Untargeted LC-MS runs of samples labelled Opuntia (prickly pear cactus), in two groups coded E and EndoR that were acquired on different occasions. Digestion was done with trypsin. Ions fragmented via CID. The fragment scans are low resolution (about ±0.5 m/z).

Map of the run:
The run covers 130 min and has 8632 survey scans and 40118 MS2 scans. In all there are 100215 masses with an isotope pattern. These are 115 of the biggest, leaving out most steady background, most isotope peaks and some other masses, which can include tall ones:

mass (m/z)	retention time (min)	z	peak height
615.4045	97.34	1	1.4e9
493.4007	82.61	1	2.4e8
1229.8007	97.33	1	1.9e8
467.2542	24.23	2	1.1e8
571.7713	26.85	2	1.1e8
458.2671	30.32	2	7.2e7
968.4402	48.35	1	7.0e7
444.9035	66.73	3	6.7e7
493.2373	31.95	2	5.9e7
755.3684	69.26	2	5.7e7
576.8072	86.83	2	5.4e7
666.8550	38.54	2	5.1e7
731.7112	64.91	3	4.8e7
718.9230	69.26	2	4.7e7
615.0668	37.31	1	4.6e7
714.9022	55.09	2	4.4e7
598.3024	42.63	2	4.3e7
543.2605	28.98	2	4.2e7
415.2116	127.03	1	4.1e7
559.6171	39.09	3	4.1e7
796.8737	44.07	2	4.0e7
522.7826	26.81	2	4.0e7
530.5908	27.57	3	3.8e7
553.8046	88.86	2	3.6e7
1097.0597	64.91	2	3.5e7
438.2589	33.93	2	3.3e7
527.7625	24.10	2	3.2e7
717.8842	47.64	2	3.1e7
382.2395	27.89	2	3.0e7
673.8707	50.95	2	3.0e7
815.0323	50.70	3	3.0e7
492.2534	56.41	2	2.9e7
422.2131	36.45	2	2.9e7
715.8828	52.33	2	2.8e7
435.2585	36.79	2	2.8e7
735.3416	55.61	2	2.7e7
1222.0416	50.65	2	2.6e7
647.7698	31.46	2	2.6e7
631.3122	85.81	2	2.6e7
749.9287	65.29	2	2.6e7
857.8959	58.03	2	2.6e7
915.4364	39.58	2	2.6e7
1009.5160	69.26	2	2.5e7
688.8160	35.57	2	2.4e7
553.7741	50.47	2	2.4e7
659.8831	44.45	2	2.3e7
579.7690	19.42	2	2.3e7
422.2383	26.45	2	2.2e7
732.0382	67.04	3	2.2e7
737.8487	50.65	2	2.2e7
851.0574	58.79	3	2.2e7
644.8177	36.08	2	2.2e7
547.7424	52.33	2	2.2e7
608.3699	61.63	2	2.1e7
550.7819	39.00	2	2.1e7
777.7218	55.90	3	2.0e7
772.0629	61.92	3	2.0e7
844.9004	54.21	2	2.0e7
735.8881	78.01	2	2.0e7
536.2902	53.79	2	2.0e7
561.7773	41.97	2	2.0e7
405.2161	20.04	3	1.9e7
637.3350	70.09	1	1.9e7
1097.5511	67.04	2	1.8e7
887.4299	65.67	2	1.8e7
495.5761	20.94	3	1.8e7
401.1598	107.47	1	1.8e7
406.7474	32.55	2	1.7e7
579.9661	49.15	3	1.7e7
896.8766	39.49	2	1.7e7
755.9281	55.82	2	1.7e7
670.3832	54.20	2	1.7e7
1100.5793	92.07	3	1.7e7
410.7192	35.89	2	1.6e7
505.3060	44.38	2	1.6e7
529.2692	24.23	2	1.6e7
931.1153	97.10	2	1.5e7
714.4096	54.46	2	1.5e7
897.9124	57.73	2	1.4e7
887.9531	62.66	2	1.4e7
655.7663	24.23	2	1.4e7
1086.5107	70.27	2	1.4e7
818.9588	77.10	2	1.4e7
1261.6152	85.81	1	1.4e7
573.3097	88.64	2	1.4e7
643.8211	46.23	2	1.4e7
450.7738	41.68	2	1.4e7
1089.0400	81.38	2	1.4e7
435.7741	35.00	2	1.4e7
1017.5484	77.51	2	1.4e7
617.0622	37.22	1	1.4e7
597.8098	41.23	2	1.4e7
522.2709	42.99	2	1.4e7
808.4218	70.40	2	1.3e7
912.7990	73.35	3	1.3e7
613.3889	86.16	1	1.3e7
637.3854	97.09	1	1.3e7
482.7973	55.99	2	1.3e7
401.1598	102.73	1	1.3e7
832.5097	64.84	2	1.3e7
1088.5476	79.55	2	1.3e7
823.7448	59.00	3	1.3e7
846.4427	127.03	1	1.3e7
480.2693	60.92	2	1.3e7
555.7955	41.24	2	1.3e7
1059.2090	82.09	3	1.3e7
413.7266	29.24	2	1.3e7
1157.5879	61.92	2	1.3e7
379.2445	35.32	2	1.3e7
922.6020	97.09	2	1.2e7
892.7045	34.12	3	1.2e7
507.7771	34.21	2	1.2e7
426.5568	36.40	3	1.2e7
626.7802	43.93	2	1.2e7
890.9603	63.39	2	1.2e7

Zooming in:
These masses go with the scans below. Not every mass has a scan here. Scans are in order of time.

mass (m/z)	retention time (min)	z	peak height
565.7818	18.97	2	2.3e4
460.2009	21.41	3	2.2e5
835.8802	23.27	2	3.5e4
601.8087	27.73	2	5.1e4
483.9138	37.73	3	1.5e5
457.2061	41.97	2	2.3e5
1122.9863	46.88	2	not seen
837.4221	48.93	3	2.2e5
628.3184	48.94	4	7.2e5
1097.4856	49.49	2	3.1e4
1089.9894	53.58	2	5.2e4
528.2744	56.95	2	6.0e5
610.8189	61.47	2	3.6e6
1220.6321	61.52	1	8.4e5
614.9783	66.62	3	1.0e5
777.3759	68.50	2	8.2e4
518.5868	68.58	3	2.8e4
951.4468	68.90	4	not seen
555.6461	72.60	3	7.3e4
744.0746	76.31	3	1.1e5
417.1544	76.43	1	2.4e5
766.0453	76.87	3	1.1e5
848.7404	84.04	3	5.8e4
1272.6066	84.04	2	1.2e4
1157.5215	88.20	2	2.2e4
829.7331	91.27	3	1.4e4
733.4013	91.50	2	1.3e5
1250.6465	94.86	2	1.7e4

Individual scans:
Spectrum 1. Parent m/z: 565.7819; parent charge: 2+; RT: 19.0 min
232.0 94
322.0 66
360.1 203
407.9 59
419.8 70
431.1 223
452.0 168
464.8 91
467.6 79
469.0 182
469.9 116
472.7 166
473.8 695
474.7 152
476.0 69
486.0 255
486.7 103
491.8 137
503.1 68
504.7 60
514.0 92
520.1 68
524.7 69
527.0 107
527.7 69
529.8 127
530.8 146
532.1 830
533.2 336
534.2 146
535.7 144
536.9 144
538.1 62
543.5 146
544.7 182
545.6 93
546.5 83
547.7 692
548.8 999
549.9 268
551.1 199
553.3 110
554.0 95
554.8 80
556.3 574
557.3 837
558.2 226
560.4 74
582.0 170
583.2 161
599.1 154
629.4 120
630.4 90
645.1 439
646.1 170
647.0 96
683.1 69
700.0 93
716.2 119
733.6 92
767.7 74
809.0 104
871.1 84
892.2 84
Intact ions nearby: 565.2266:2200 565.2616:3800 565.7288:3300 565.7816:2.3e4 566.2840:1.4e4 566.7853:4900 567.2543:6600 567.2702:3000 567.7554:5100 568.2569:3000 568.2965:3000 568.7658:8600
What each peak is: y2 = 232.0; y3 = 360.1; y4 = 431.1; y5 = 532.1; y6 = 645.1; y7 = 716.2; y9 2+ = 472.7; b5 = 486.0; b6 = 599.1; b7-NH3 = 683.1; parent-H2O 2+ = 556.3; y5 13C = 533.2; y6 13C = 646.1
Peptide: GENNAITAQGR (99%)

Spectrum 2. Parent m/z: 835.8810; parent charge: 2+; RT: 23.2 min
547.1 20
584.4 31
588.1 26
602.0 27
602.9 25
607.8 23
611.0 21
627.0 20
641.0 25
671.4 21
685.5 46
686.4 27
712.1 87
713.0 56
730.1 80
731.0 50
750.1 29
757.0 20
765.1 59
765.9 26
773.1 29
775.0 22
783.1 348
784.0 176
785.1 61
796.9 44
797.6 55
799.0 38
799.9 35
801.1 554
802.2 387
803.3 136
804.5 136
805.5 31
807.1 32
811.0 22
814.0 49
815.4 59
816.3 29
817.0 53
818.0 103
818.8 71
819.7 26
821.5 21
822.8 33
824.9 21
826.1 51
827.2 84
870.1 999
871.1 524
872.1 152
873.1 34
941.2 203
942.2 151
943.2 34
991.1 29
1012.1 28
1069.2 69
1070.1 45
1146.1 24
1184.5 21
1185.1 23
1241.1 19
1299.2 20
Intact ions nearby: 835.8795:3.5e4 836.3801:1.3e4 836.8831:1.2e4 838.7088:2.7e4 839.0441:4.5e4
What each peak is: y5 = 547.1; y8 = 870.1; y9 = 941.2; y10 = 1012.1; y11 = 1069.2; y12 = 1184.5; b7 = 602.0; b9 = 730.1; b10 = 801.1; b8-H2O = 641.0; b9-H2O = 712.1; b10-H2O = 783.1; b10-H2O 13C = 784.0; y8 13C = 871.1; y9 13C = 942.2; y11 13C = 1070.1
Peptide: ATEAGGDGAAPPEEEAAK (99%)

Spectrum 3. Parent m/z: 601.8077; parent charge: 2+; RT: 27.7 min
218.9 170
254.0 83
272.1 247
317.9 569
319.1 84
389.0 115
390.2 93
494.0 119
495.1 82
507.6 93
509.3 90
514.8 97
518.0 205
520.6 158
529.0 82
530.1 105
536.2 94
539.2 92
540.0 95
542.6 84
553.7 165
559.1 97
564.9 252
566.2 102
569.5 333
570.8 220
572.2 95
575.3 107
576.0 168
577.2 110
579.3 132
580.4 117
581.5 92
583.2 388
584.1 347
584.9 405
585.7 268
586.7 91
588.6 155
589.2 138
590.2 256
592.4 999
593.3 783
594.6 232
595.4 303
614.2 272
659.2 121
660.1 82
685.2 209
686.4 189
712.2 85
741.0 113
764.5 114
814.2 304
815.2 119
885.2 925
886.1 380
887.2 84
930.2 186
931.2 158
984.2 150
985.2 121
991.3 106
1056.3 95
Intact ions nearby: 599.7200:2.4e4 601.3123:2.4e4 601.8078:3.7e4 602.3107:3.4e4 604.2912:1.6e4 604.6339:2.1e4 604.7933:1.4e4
What each peak is: y5 = 614.2; y6 = 685.2; y7 = 814.2; y8 = 885.2; y9 = 984.2; b2 = 218.9; b3 = 317.9; b5 = 518.0; b6 = 589.2; b10 = 1056.3; b4 or y3 = 389.0; parent-H2O 2+ = 592.4; y7 13C = 815.2; y8 13C = 886.1
Peptide: M[+15.9949]AVAEAPQEIK (99%)

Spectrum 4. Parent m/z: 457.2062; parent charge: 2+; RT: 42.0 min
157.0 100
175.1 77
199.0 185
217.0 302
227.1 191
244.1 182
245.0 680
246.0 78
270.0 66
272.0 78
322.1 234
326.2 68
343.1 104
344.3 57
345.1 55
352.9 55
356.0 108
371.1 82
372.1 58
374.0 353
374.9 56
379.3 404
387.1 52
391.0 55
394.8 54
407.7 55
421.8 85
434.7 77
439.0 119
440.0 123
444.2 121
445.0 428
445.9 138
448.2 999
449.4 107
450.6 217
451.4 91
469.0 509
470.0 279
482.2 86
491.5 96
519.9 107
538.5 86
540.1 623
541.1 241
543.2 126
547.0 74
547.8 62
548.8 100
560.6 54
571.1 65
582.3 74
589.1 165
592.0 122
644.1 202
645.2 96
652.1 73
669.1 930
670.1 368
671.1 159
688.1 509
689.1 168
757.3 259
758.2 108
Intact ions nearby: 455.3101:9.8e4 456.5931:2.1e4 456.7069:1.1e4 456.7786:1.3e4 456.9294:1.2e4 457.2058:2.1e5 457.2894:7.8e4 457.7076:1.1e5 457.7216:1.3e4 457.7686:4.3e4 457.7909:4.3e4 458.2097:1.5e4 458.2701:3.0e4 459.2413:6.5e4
What each peak is: y1 = 175.1; y2 = 322.1; y3 = 469.0; y4 = 540.1; y5 = 669.1; b2 = 245.0; b3 = 374.0; b4 = 445.0; b5 = 592.0; y1-H2O = 157.0; y5-NH3 = 652.1; b3-H2O = 356.0; a2 = 217.0; parent-H2O 2+ = 448.2; b3 13C = 374.9; b4 13C = 445.9; y4 13C = 541.1; y5 13C = 670.1
Peptide: DEEAFFR (98%)

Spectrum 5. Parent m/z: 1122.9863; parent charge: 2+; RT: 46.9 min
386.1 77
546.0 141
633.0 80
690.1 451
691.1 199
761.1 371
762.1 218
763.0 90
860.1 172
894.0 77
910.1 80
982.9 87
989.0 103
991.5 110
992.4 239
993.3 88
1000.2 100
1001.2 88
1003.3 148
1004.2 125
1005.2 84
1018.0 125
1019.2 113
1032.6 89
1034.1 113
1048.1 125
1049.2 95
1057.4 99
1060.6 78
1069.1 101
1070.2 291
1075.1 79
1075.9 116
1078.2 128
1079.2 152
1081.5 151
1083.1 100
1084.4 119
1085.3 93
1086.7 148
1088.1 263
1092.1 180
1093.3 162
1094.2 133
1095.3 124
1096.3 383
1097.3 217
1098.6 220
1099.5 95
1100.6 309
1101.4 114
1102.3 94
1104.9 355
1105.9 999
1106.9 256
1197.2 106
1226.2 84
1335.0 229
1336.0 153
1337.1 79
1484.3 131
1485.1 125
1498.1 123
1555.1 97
What each peak is: y3 = 386.1; y4 = 546.0; y5 = 633.0; y6 = 690.1; y7 = 761.1; y8 = 860.1; y10 = 1048.1; b7 = 910.1; b10 = 1197.2; y6 13C = 691.1; y7 13C = 762.1; y10 13C = 1049.2
Peptide: YVLENQYGDDGMVAGSC[+57.0215]PNR (90%)

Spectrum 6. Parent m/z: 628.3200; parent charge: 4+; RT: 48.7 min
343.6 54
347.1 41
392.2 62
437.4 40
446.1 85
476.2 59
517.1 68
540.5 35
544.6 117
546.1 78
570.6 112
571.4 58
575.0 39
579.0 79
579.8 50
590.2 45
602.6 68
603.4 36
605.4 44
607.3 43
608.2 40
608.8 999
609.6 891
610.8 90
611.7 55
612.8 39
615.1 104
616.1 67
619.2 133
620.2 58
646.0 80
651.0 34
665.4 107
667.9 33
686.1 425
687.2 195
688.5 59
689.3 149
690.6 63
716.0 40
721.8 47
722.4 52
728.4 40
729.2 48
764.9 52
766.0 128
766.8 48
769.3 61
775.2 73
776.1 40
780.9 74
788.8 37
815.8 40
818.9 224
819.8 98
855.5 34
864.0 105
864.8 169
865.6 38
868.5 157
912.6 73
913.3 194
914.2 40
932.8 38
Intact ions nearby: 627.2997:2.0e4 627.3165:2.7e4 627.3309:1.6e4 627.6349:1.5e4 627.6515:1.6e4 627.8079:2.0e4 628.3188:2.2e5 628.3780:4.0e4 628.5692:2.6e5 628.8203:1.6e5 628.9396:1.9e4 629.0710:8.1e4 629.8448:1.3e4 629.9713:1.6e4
What each peak is: y3 = 347.1; y4 = 446.1; y5 = 517.1; y7 = 775.2; y15 2+ = 815.8; y16 2+ = 864.8; y17 2+ = 913.3; y17 3+ = 608.8; b5 = 615.1; b6 = 686.1; b15 2+ = 818.9; b16 2+ = 868.5; b17 2+ = 932.8; b6 13C = 687.2; y7 13C = 776.1
Peptide: KEEEVAPPAEEEKAVVEEAVEAK (99%)

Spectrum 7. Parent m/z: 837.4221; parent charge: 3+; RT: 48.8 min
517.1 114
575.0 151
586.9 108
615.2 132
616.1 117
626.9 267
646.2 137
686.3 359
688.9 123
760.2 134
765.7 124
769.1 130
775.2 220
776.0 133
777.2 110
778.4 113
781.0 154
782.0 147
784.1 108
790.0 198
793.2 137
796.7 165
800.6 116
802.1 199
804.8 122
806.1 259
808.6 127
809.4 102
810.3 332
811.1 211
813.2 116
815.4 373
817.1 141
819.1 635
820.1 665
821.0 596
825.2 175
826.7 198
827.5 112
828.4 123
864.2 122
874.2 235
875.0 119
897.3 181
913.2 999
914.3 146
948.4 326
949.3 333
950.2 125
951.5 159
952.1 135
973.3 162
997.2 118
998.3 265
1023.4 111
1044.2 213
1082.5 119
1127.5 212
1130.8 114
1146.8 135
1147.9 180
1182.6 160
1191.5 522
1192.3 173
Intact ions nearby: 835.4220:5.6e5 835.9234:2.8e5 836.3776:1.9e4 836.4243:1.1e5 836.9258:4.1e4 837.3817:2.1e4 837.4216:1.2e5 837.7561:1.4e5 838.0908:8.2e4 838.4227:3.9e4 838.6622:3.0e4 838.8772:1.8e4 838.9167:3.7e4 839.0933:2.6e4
Same neutral mass as scan 6, at another charge and at about the same time. Shared peaks include scan 6's b5, b6, b15 2+, y5, y7, y15 2+ and y17 2+.
What each peak is: y5 = 517.1; y6 = 646.2; y7 = 775.2; y8 = 874.2; y9 = 973.3; y10 = 1044.2; y15 2+ = 815.4; y16 2+ = 864.2; y17 2+ = 913.2; y18 2+ = 948.4; y22 2+ = 1191.5; b5 = 615.2; b6 = 686.3; b14 2+ = 769.1; b15 2+ = 819.1; b20 2+ = 1082.5; b21 2+ = 1146.8; b22 2+ or y22-H2O 2+ = 1182.6; y8 13C = 875.0
Peptide: KEEEVAPPAEEEKAVVEEAVEAK (99%)

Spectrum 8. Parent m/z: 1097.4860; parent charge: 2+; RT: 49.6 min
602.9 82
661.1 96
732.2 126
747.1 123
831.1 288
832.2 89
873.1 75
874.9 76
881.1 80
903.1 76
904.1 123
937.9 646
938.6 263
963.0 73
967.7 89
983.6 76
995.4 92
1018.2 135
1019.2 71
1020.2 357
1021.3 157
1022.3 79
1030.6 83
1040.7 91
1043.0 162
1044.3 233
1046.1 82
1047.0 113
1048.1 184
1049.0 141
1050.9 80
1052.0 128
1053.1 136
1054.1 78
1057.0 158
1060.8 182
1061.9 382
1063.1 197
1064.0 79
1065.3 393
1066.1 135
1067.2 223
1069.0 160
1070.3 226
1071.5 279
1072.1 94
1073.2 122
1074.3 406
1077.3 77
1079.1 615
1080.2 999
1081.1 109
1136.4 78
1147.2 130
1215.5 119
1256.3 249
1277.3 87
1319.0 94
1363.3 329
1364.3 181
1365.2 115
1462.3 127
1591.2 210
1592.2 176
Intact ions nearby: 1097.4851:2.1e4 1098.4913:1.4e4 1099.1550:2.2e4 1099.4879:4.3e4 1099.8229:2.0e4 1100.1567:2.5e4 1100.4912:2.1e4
What each peak is: y12 = 1363.3; y17 2+ = 937.9; y18 2+ = 995.4; b7 = 732.2; b8 = 831.1; b8 13C = 832.2; y12 13C = 1364.3
Peptide: M[+15.9949]GDPSVEVSEENQDAAQMLK (90%)

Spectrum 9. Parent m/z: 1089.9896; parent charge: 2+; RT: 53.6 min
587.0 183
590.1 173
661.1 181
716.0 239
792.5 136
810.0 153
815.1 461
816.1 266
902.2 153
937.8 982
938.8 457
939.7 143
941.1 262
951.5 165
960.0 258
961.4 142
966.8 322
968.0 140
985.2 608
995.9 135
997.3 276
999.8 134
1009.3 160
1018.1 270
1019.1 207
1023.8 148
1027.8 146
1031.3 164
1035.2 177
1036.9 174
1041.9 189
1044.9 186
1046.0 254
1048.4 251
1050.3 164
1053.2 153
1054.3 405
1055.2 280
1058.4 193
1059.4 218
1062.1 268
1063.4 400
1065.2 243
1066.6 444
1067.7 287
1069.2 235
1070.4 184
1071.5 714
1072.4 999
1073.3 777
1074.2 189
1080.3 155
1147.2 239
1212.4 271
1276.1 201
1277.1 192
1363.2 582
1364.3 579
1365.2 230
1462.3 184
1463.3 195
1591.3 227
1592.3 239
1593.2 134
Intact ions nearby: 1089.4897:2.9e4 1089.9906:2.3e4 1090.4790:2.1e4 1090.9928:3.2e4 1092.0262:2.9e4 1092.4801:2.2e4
What each peak is: y5 = 590.1; y6 = 661.1; y9 = 1018.1; y10 = 1147.2; y11 = 1276.1; y12 = 1363.2; y13 = 1462.3; y14 = 1591.3; y17 2+ = 937.8; y19 2+ = 1023.8; b6 = 587.0; b7 = 716.0; b8 = 815.1; b9 = 902.2; b10 = 1031.3; parent-H2O 2+ = 1080.3; b8 13C = 816.1; y9 13C = 1019.1; y11 13C = 1277.1; y12 13C = 1364.3; y13 13C = 1463.3; y14 13C = 1592.3
Peptide: MGDPSVEVSEENQDAAQMLK at M+1 (99%)

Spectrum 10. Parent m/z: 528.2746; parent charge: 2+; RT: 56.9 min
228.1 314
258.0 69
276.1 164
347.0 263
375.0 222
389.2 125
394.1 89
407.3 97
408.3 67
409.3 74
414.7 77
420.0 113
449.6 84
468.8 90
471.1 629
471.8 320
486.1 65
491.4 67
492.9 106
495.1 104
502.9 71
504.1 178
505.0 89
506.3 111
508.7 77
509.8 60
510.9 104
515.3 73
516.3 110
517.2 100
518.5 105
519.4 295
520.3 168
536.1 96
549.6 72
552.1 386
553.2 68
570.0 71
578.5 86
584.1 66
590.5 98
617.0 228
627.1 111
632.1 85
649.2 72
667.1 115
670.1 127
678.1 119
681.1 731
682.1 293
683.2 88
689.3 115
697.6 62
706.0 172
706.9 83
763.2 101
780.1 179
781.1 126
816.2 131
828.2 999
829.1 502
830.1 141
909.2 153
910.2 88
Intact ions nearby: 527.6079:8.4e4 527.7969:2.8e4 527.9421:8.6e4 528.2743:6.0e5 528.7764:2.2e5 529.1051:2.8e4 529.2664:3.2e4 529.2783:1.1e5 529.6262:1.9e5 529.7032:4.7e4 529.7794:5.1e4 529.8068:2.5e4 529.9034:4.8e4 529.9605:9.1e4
What each peak is: y2 = 276.1; y3 = 389.2; y4 = 552.1; y5 = 681.1; y6 = 828.2; y6 2+ = 414.7; y7 2+ = 471.1; b3 = 228.1; b4 = 375.0; b5 = 504.1; b6 = 667.1; b7 = 780.1; b8 = 909.2; y2-H2O = 258.0; b5-H2O = 486.1; b6-H2O = 649.2; parent-H2O 2+ = 519.4; y4 13C = 553.2; y5 13C = 682.1; y6 13C = 829.1; b8 13C = 910.2
Peptide: GGLFEYIEK (99%)

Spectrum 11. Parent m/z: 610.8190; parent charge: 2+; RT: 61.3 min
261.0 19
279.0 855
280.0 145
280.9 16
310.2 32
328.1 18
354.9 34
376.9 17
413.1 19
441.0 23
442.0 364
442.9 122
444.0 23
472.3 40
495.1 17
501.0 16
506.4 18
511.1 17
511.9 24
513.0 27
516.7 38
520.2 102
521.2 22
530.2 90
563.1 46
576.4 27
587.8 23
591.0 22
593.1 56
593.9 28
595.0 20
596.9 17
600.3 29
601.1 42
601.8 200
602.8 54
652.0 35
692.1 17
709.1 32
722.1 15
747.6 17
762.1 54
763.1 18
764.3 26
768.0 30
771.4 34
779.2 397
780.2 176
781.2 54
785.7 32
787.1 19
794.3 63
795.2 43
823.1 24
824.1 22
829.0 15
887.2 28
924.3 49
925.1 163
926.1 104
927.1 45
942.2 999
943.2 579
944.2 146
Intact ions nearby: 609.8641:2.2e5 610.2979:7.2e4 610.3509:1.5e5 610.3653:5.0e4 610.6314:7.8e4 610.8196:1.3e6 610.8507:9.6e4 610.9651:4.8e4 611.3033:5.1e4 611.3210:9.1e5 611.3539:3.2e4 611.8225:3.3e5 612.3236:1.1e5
What each peak is: y2 = 279.0; y3 = 442.0; y6 = 709.1; y7 = 823.1; b8 = 779.2; b9 = 942.2; b9-H2O = 924.3; b9-NH3 = 925.1; parent-H2O 2+ = 601.8; y3 13C = 442.9; b8 13C = 780.2; b9-NH3 13C = 926.1; b9 13C = 943.2
Peptide: QIGVNGPIYPY (95%)

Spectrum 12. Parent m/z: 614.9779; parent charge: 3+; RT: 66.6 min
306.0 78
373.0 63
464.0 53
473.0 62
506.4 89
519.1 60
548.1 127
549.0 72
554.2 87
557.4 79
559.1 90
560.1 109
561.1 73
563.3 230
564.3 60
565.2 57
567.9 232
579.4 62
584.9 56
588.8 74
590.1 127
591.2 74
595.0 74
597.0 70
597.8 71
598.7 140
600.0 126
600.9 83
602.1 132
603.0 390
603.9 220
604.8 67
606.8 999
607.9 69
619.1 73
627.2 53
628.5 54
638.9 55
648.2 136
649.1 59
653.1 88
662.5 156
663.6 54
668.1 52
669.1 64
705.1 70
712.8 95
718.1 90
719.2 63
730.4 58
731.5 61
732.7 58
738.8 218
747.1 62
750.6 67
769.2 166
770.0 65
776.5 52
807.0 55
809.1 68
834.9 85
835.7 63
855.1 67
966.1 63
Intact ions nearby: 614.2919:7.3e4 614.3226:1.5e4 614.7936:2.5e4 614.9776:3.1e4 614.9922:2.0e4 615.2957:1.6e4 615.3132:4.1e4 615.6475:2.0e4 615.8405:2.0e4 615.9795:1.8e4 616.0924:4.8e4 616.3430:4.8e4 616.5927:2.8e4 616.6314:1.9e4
What each peak is: y2 = 306.0; y4 = 548.1; y5 = 619.1; y6 = 718.1; y11 2+ = 598.7; b7 = 705.1; b10 2+ = 506.4; b11 2+ = 563.3; b14 2+ = 712.8; b15 2+ = 769.2; b16 2+ = 834.9; y5-NH3 = 602.1; b11-H2O 2+ = 554.2; b6 or b13 2+ = 648.2
Peptide: GTTDC[+57.0215]LGHVALVAELMR (99%)

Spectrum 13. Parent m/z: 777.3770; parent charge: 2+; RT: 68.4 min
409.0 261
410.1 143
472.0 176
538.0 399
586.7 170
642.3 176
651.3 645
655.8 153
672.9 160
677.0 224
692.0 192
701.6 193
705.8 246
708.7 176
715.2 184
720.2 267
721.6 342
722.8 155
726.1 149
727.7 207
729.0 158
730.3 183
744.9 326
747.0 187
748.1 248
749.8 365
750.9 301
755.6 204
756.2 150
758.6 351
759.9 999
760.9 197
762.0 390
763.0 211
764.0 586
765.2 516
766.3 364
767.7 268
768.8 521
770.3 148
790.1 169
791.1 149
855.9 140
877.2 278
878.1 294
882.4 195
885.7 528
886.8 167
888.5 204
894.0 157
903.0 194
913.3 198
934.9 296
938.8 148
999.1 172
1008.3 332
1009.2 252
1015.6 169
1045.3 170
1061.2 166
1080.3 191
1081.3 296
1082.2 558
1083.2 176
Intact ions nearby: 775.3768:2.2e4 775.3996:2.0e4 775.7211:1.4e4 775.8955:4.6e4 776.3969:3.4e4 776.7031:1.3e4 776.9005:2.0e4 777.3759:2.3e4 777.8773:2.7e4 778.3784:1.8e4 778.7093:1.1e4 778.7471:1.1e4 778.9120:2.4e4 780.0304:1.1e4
What each peak is: y3 = 409.0; y4 = 538.0; y5 = 651.3; y6 = 764.0; y7 = 877.2; y8 = 1008.3; b6 = 677.0; b7 = 790.1; b8 = 903.0; y8 13C = 1009.2
Peptide: C[+57.0215]ANEAMLIIEAYR (95%)

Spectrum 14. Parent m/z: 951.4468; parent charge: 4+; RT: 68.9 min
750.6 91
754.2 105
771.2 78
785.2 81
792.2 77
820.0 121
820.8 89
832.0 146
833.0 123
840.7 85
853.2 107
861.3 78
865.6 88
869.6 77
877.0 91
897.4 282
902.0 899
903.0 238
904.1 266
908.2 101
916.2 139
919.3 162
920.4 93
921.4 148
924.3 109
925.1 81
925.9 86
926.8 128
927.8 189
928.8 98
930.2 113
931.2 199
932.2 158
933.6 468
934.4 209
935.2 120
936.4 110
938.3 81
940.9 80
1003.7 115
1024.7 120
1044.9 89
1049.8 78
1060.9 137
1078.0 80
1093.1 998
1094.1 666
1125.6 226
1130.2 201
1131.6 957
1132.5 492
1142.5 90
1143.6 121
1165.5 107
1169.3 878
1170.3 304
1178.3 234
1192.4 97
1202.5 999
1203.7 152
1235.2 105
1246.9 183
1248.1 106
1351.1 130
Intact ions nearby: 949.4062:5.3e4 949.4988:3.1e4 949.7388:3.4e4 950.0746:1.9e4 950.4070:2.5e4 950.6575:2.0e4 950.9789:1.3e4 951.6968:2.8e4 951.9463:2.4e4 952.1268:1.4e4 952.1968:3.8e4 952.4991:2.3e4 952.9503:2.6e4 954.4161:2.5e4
What each peak is: nothing assigned
Peptide: no reliable match

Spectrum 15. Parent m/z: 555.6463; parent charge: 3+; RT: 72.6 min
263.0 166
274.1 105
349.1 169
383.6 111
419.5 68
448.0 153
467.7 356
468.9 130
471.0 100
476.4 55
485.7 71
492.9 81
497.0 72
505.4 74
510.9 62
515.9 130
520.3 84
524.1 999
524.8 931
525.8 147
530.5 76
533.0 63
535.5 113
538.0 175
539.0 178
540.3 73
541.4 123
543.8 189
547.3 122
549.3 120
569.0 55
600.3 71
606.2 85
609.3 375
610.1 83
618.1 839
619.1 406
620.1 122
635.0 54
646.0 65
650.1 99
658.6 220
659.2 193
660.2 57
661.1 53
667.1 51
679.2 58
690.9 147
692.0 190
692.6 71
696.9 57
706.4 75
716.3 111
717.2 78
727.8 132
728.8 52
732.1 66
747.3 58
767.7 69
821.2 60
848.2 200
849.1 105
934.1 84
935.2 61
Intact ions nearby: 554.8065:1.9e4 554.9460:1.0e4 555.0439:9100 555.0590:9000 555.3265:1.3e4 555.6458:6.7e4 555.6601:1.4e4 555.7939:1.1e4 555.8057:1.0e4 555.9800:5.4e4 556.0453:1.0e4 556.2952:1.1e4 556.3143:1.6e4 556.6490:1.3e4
What each peak is: y3 = 349.1; y4 = 448.0; y6 = 618.1; b7 = 821.2; b8 2+ = 467.7; b9 2+ = 524.1; b11 2+ = 609.3; b12 2+ = 658.6; b13 2+ = 716.3; b10-H2O 2+ = 543.8; y6 13C = 619.1
Peptide: NHVELVELLGIVDSK (95%)

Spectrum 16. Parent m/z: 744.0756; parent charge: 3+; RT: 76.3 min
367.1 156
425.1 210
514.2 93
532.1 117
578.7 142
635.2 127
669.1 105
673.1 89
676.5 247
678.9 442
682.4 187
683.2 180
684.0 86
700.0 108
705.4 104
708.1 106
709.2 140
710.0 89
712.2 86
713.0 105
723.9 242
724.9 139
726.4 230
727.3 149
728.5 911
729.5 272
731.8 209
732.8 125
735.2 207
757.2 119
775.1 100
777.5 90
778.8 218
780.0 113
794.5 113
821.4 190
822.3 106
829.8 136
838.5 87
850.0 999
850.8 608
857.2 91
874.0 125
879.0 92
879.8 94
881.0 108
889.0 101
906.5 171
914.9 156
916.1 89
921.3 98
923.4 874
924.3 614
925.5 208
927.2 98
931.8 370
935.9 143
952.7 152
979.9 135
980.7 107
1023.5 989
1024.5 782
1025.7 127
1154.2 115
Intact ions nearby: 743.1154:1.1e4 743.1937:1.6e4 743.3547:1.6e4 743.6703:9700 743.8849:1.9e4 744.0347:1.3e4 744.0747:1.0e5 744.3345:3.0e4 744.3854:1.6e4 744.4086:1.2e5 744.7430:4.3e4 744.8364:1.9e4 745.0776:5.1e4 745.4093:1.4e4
What each peak is: y10 2+ = 578.7; y12 2+ = 678.9; y13 2+ = 728.5; y15 2+ = 821.4; y16 2+ = 850.0; y17 2+ = 923.4; y19 2+ = 1023.5; y6-NH3 = 726.4; y7-H2O = 838.5
Peptide: AISLFGSVVSLNDAIEDPVKR (99%)

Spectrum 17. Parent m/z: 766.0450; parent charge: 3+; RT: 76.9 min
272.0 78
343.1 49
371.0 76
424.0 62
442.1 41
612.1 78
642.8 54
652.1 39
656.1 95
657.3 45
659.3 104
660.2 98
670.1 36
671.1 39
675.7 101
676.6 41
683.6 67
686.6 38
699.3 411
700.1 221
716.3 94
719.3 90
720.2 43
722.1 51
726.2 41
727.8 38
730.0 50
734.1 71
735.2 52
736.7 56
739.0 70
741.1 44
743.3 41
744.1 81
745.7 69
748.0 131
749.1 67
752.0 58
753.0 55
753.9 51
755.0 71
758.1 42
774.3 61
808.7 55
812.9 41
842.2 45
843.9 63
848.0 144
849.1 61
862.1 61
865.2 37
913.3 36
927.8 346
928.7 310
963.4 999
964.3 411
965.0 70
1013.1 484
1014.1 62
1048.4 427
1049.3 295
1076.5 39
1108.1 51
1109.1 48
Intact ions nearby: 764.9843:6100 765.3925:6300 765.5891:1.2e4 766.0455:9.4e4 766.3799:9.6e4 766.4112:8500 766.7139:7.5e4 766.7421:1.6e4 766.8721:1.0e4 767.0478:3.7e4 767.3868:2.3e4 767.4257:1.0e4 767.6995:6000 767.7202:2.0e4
What each peak is: y6 = 716.3; y13 2+ = 774.3; y14 2+ = 848.0; y15 2+ = 927.8; y16 2+ = 963.4; y17 2+ = 1013.1; y17 3+ = 675.7; y18 2+ = 1048.4; b3 = 272.0; b4 = 371.0; b5 = 442.1; y18 3+ or y6-NH3 = 699.3
Peptide: SLAVAC[+57.0215]FDLSQFIQYHPSGR (90%)

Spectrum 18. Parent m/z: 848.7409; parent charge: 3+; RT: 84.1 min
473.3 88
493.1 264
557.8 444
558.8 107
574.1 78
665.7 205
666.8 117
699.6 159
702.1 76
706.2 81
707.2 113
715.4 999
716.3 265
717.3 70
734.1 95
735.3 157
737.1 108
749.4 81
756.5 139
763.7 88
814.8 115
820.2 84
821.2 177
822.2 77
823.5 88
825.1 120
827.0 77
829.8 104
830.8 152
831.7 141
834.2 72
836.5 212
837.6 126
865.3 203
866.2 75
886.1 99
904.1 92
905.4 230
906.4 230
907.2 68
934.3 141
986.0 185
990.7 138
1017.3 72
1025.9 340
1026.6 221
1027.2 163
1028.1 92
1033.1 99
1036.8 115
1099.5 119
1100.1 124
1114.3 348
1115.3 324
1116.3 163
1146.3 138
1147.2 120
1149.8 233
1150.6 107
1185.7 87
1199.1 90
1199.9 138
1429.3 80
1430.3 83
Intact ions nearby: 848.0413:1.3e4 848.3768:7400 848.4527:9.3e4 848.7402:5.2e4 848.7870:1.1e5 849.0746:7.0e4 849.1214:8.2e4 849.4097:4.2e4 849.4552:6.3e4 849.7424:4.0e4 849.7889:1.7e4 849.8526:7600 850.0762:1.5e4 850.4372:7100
What each peak is: y4 = 473.3; y13 2+ = 756.5; y14 2+ = 829.8; b17 2+ = 986.0; b18 2+ = 1036.8; b21 2+ = 1185.7
Peptide: NLTEEEVAFISQC[+57.0215]ATNYTNLAR (90%)

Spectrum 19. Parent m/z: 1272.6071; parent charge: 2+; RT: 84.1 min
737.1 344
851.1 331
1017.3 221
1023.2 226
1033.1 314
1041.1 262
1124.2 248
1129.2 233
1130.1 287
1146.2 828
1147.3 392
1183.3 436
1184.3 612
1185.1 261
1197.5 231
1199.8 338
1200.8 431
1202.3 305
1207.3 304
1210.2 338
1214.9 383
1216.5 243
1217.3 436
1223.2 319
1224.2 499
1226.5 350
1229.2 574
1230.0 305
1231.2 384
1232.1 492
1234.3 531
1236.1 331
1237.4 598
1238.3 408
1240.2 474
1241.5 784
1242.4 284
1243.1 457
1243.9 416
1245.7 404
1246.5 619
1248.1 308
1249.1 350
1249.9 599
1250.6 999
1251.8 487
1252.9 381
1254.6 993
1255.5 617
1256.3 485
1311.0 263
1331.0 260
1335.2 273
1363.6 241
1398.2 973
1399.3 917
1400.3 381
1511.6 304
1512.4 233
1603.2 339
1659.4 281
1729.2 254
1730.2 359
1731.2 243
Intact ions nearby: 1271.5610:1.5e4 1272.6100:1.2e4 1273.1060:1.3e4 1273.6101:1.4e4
What each peak is: y6 = 737.1; y7 = 851.1; y9 = 1023.2; y10 = 1183.3; y12 = 1398.2; y13 = 1511.6; b9 = 1033.1; b10 = 1146.2; b10-NH3 = 1129.2; b11-NH3 = 1216.5; b10 13C = 1147.3; y12 13C = 1399.3
Peptide: NLTEEEVAFISQC[+57.0215]ATNYTNLAR (90%)

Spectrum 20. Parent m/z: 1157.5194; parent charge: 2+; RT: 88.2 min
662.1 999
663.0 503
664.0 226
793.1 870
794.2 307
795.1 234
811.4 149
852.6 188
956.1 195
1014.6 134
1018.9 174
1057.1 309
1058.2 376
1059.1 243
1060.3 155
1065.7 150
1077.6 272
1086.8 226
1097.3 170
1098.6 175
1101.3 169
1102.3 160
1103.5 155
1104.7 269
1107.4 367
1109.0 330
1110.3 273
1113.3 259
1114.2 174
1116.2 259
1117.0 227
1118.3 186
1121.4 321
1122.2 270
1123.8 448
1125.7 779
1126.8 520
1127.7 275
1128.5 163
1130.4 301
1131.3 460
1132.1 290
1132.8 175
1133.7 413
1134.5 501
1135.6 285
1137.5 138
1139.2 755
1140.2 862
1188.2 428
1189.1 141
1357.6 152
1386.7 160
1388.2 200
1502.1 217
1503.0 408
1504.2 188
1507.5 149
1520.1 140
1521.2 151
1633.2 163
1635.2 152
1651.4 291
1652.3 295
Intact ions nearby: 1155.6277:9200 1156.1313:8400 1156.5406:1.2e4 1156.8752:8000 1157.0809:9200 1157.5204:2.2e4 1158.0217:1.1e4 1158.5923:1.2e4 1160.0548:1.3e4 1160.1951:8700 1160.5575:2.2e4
What each peak is: y5 = 662.1; y6 = 793.1; y7 = 956.1; y8 = 1057.1; y9 = 1188.2; y11 = 1388.2; b12 = 1357.6; b14 = 1651.4; a10 or y18-H2O 2+ = 1097.3; y5 13C = 663.0; y6 13C = 794.2; y9 13C = 1189.1; b14 13C = 1652.3
Peptide: TNADYVFNTVMTYMPQDFR at M+1 (70%)

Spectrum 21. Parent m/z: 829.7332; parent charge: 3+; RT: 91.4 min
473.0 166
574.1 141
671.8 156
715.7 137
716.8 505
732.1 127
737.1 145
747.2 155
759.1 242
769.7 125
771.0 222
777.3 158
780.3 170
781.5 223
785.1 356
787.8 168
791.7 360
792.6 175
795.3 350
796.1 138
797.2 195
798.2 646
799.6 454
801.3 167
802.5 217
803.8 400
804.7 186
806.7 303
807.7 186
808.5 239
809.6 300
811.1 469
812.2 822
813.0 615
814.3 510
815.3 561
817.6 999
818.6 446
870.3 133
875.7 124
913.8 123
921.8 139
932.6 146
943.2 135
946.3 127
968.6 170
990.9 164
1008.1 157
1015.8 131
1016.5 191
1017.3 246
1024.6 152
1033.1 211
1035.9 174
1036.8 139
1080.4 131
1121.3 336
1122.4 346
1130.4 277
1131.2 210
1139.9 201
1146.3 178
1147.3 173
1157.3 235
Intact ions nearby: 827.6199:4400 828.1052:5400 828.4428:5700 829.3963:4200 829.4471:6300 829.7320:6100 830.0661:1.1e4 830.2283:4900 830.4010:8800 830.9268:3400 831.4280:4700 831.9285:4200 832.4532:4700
Relative to scan 18, this peptide measures about 57.02 Da lighter. Shifted by that mass, divided by the ion's charge: that scan's b18 2+ to 1008.1, b21 2+ to 1157.3, y14 2+ to 801.3.
What each peak is: y14 2+ = 801.3; y18 2+ = 1015.8; y19 2+ = 1080.4; b7 = 815.3; b18 2+ = 1008.1; b21 2+ = 1157.3
Peptide: NLTEEEVAFISQCATNYTNLAR (70%)

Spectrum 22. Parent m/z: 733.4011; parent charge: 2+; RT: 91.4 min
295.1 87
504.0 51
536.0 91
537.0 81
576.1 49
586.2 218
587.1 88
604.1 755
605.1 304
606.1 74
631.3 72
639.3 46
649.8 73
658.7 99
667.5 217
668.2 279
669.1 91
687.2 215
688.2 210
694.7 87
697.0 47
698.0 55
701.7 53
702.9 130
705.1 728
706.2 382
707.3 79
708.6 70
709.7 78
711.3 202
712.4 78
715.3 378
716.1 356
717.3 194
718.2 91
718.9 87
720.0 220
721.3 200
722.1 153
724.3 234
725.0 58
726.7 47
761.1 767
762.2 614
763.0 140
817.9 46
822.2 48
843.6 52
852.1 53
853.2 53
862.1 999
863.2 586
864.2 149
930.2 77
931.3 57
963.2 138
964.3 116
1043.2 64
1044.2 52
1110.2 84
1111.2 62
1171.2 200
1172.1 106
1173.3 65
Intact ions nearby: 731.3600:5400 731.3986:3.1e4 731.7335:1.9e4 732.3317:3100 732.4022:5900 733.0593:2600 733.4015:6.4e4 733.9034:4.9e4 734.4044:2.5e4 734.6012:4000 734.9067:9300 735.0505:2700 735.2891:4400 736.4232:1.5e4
What each peak is: y2 = 295.1; y4 = 536.0; y7 = 761.1; y8 = 862.1; y9 = 963.2; y10 = 1110.2; b5 = 604.1; b6 = 705.1; b9 = 930.2; b10 = 1043.2; b11 = 1171.2; b5-H2O = 586.2; b6-H2O = 687.2; a5 = 576.1; parent-H2O 2+ = 724.3; b5-H2O 13C = 587.1; b5 13C = 605.1; b6 13C = 706.2; y8 13C = 863.2; b9 13C = 931.3; b10 13C = 1044.2; y10 13C = 1111.2; b11 13C = 1172.1
Peptide: ELLFTTPGALQYI (95%)

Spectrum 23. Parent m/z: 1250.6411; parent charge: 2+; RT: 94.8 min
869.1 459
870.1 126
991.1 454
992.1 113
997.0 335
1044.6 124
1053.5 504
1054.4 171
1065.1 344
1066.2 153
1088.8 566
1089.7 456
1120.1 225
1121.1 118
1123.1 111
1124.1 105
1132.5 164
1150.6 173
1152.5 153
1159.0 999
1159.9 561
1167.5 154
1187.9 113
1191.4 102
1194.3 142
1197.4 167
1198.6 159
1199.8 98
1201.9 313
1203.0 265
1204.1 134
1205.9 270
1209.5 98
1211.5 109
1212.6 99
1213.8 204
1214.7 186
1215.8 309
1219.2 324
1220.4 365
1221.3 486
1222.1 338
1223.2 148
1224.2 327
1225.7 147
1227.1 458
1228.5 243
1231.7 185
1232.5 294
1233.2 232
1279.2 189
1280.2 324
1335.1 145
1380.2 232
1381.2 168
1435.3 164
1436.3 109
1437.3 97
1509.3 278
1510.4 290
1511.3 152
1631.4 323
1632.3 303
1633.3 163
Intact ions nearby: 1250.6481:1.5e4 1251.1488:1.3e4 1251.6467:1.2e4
What each peak is: y10 = 991.1; y11 = 1120.1; y12 = 1221.3; y14 = 1435.3; y16 = 1631.4; b10 = 869.1; b12 = 1065.1; b10 13C = 870.1; y10 13C = 992.1; b12 13C = 1066.2; y11 13C = 1121.1; y12 13C = 1222.1; y14 13C = 1436.3; y16 13C = 1632.3
Peptide: GVAVAGVEGEPVTLTEPVSEAIASAF (30%)

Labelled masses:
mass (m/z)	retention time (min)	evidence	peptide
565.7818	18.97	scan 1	GENNAITAQGR
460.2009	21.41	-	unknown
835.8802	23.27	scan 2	ATEAGGDGAAPPEEEAAK
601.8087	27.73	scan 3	M[+15.9949]AVAEAPQEIK
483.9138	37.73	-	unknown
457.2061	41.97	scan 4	DEEAFFR
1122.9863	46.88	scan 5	YVLENQYGDDGMVAGSC[+57.0215]PNR
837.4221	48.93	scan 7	KEEEVAPPAEEEKAVVEEAVEAK
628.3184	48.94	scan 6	KEEEVAPPAEEEKAVVEEAVEAK
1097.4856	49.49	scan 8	M[+15.9949]GDPSVEVSEENQDAAQMLK
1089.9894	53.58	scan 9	MGDPSVEVSEENQDAAQMLK at M+1
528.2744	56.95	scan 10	GGLFEYIEK
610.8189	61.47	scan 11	QIGVNGPIYPY
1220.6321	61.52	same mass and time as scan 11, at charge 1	QIGVNGPIYPY
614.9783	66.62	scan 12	GTTDC[+57.0215]LGHVALVAELMR
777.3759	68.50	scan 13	C[+57.0215]ANEAMLIIEAYR
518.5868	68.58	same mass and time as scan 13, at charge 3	C[+57.0215]ANEAMLIIEAYR
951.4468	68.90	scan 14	unknown
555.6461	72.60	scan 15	NHVELVELLGIVDSK
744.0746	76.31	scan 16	AISLFGSVVSLNDAIEDPVKR
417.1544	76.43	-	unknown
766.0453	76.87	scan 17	SLAVAC[+57.0215]FDLSQFIQYHPSGR
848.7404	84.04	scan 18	NLTEEEVAFISQC[+57.0215]ATNYTNLAR
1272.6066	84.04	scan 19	NLTEEEVAFISQC[+57.0215]ATNYTNLAR
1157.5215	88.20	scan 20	TNADYVFNTVMTYMPQDFR at M+1 (uncertain)
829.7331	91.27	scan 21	NLTEEEVAFISQCATNYTNLAR (uncertain)
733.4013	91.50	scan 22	ELLFTTPGALQYI
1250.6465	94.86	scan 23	GVAVAGVEGEPVTLTEPVSEAIASAF (only a guess)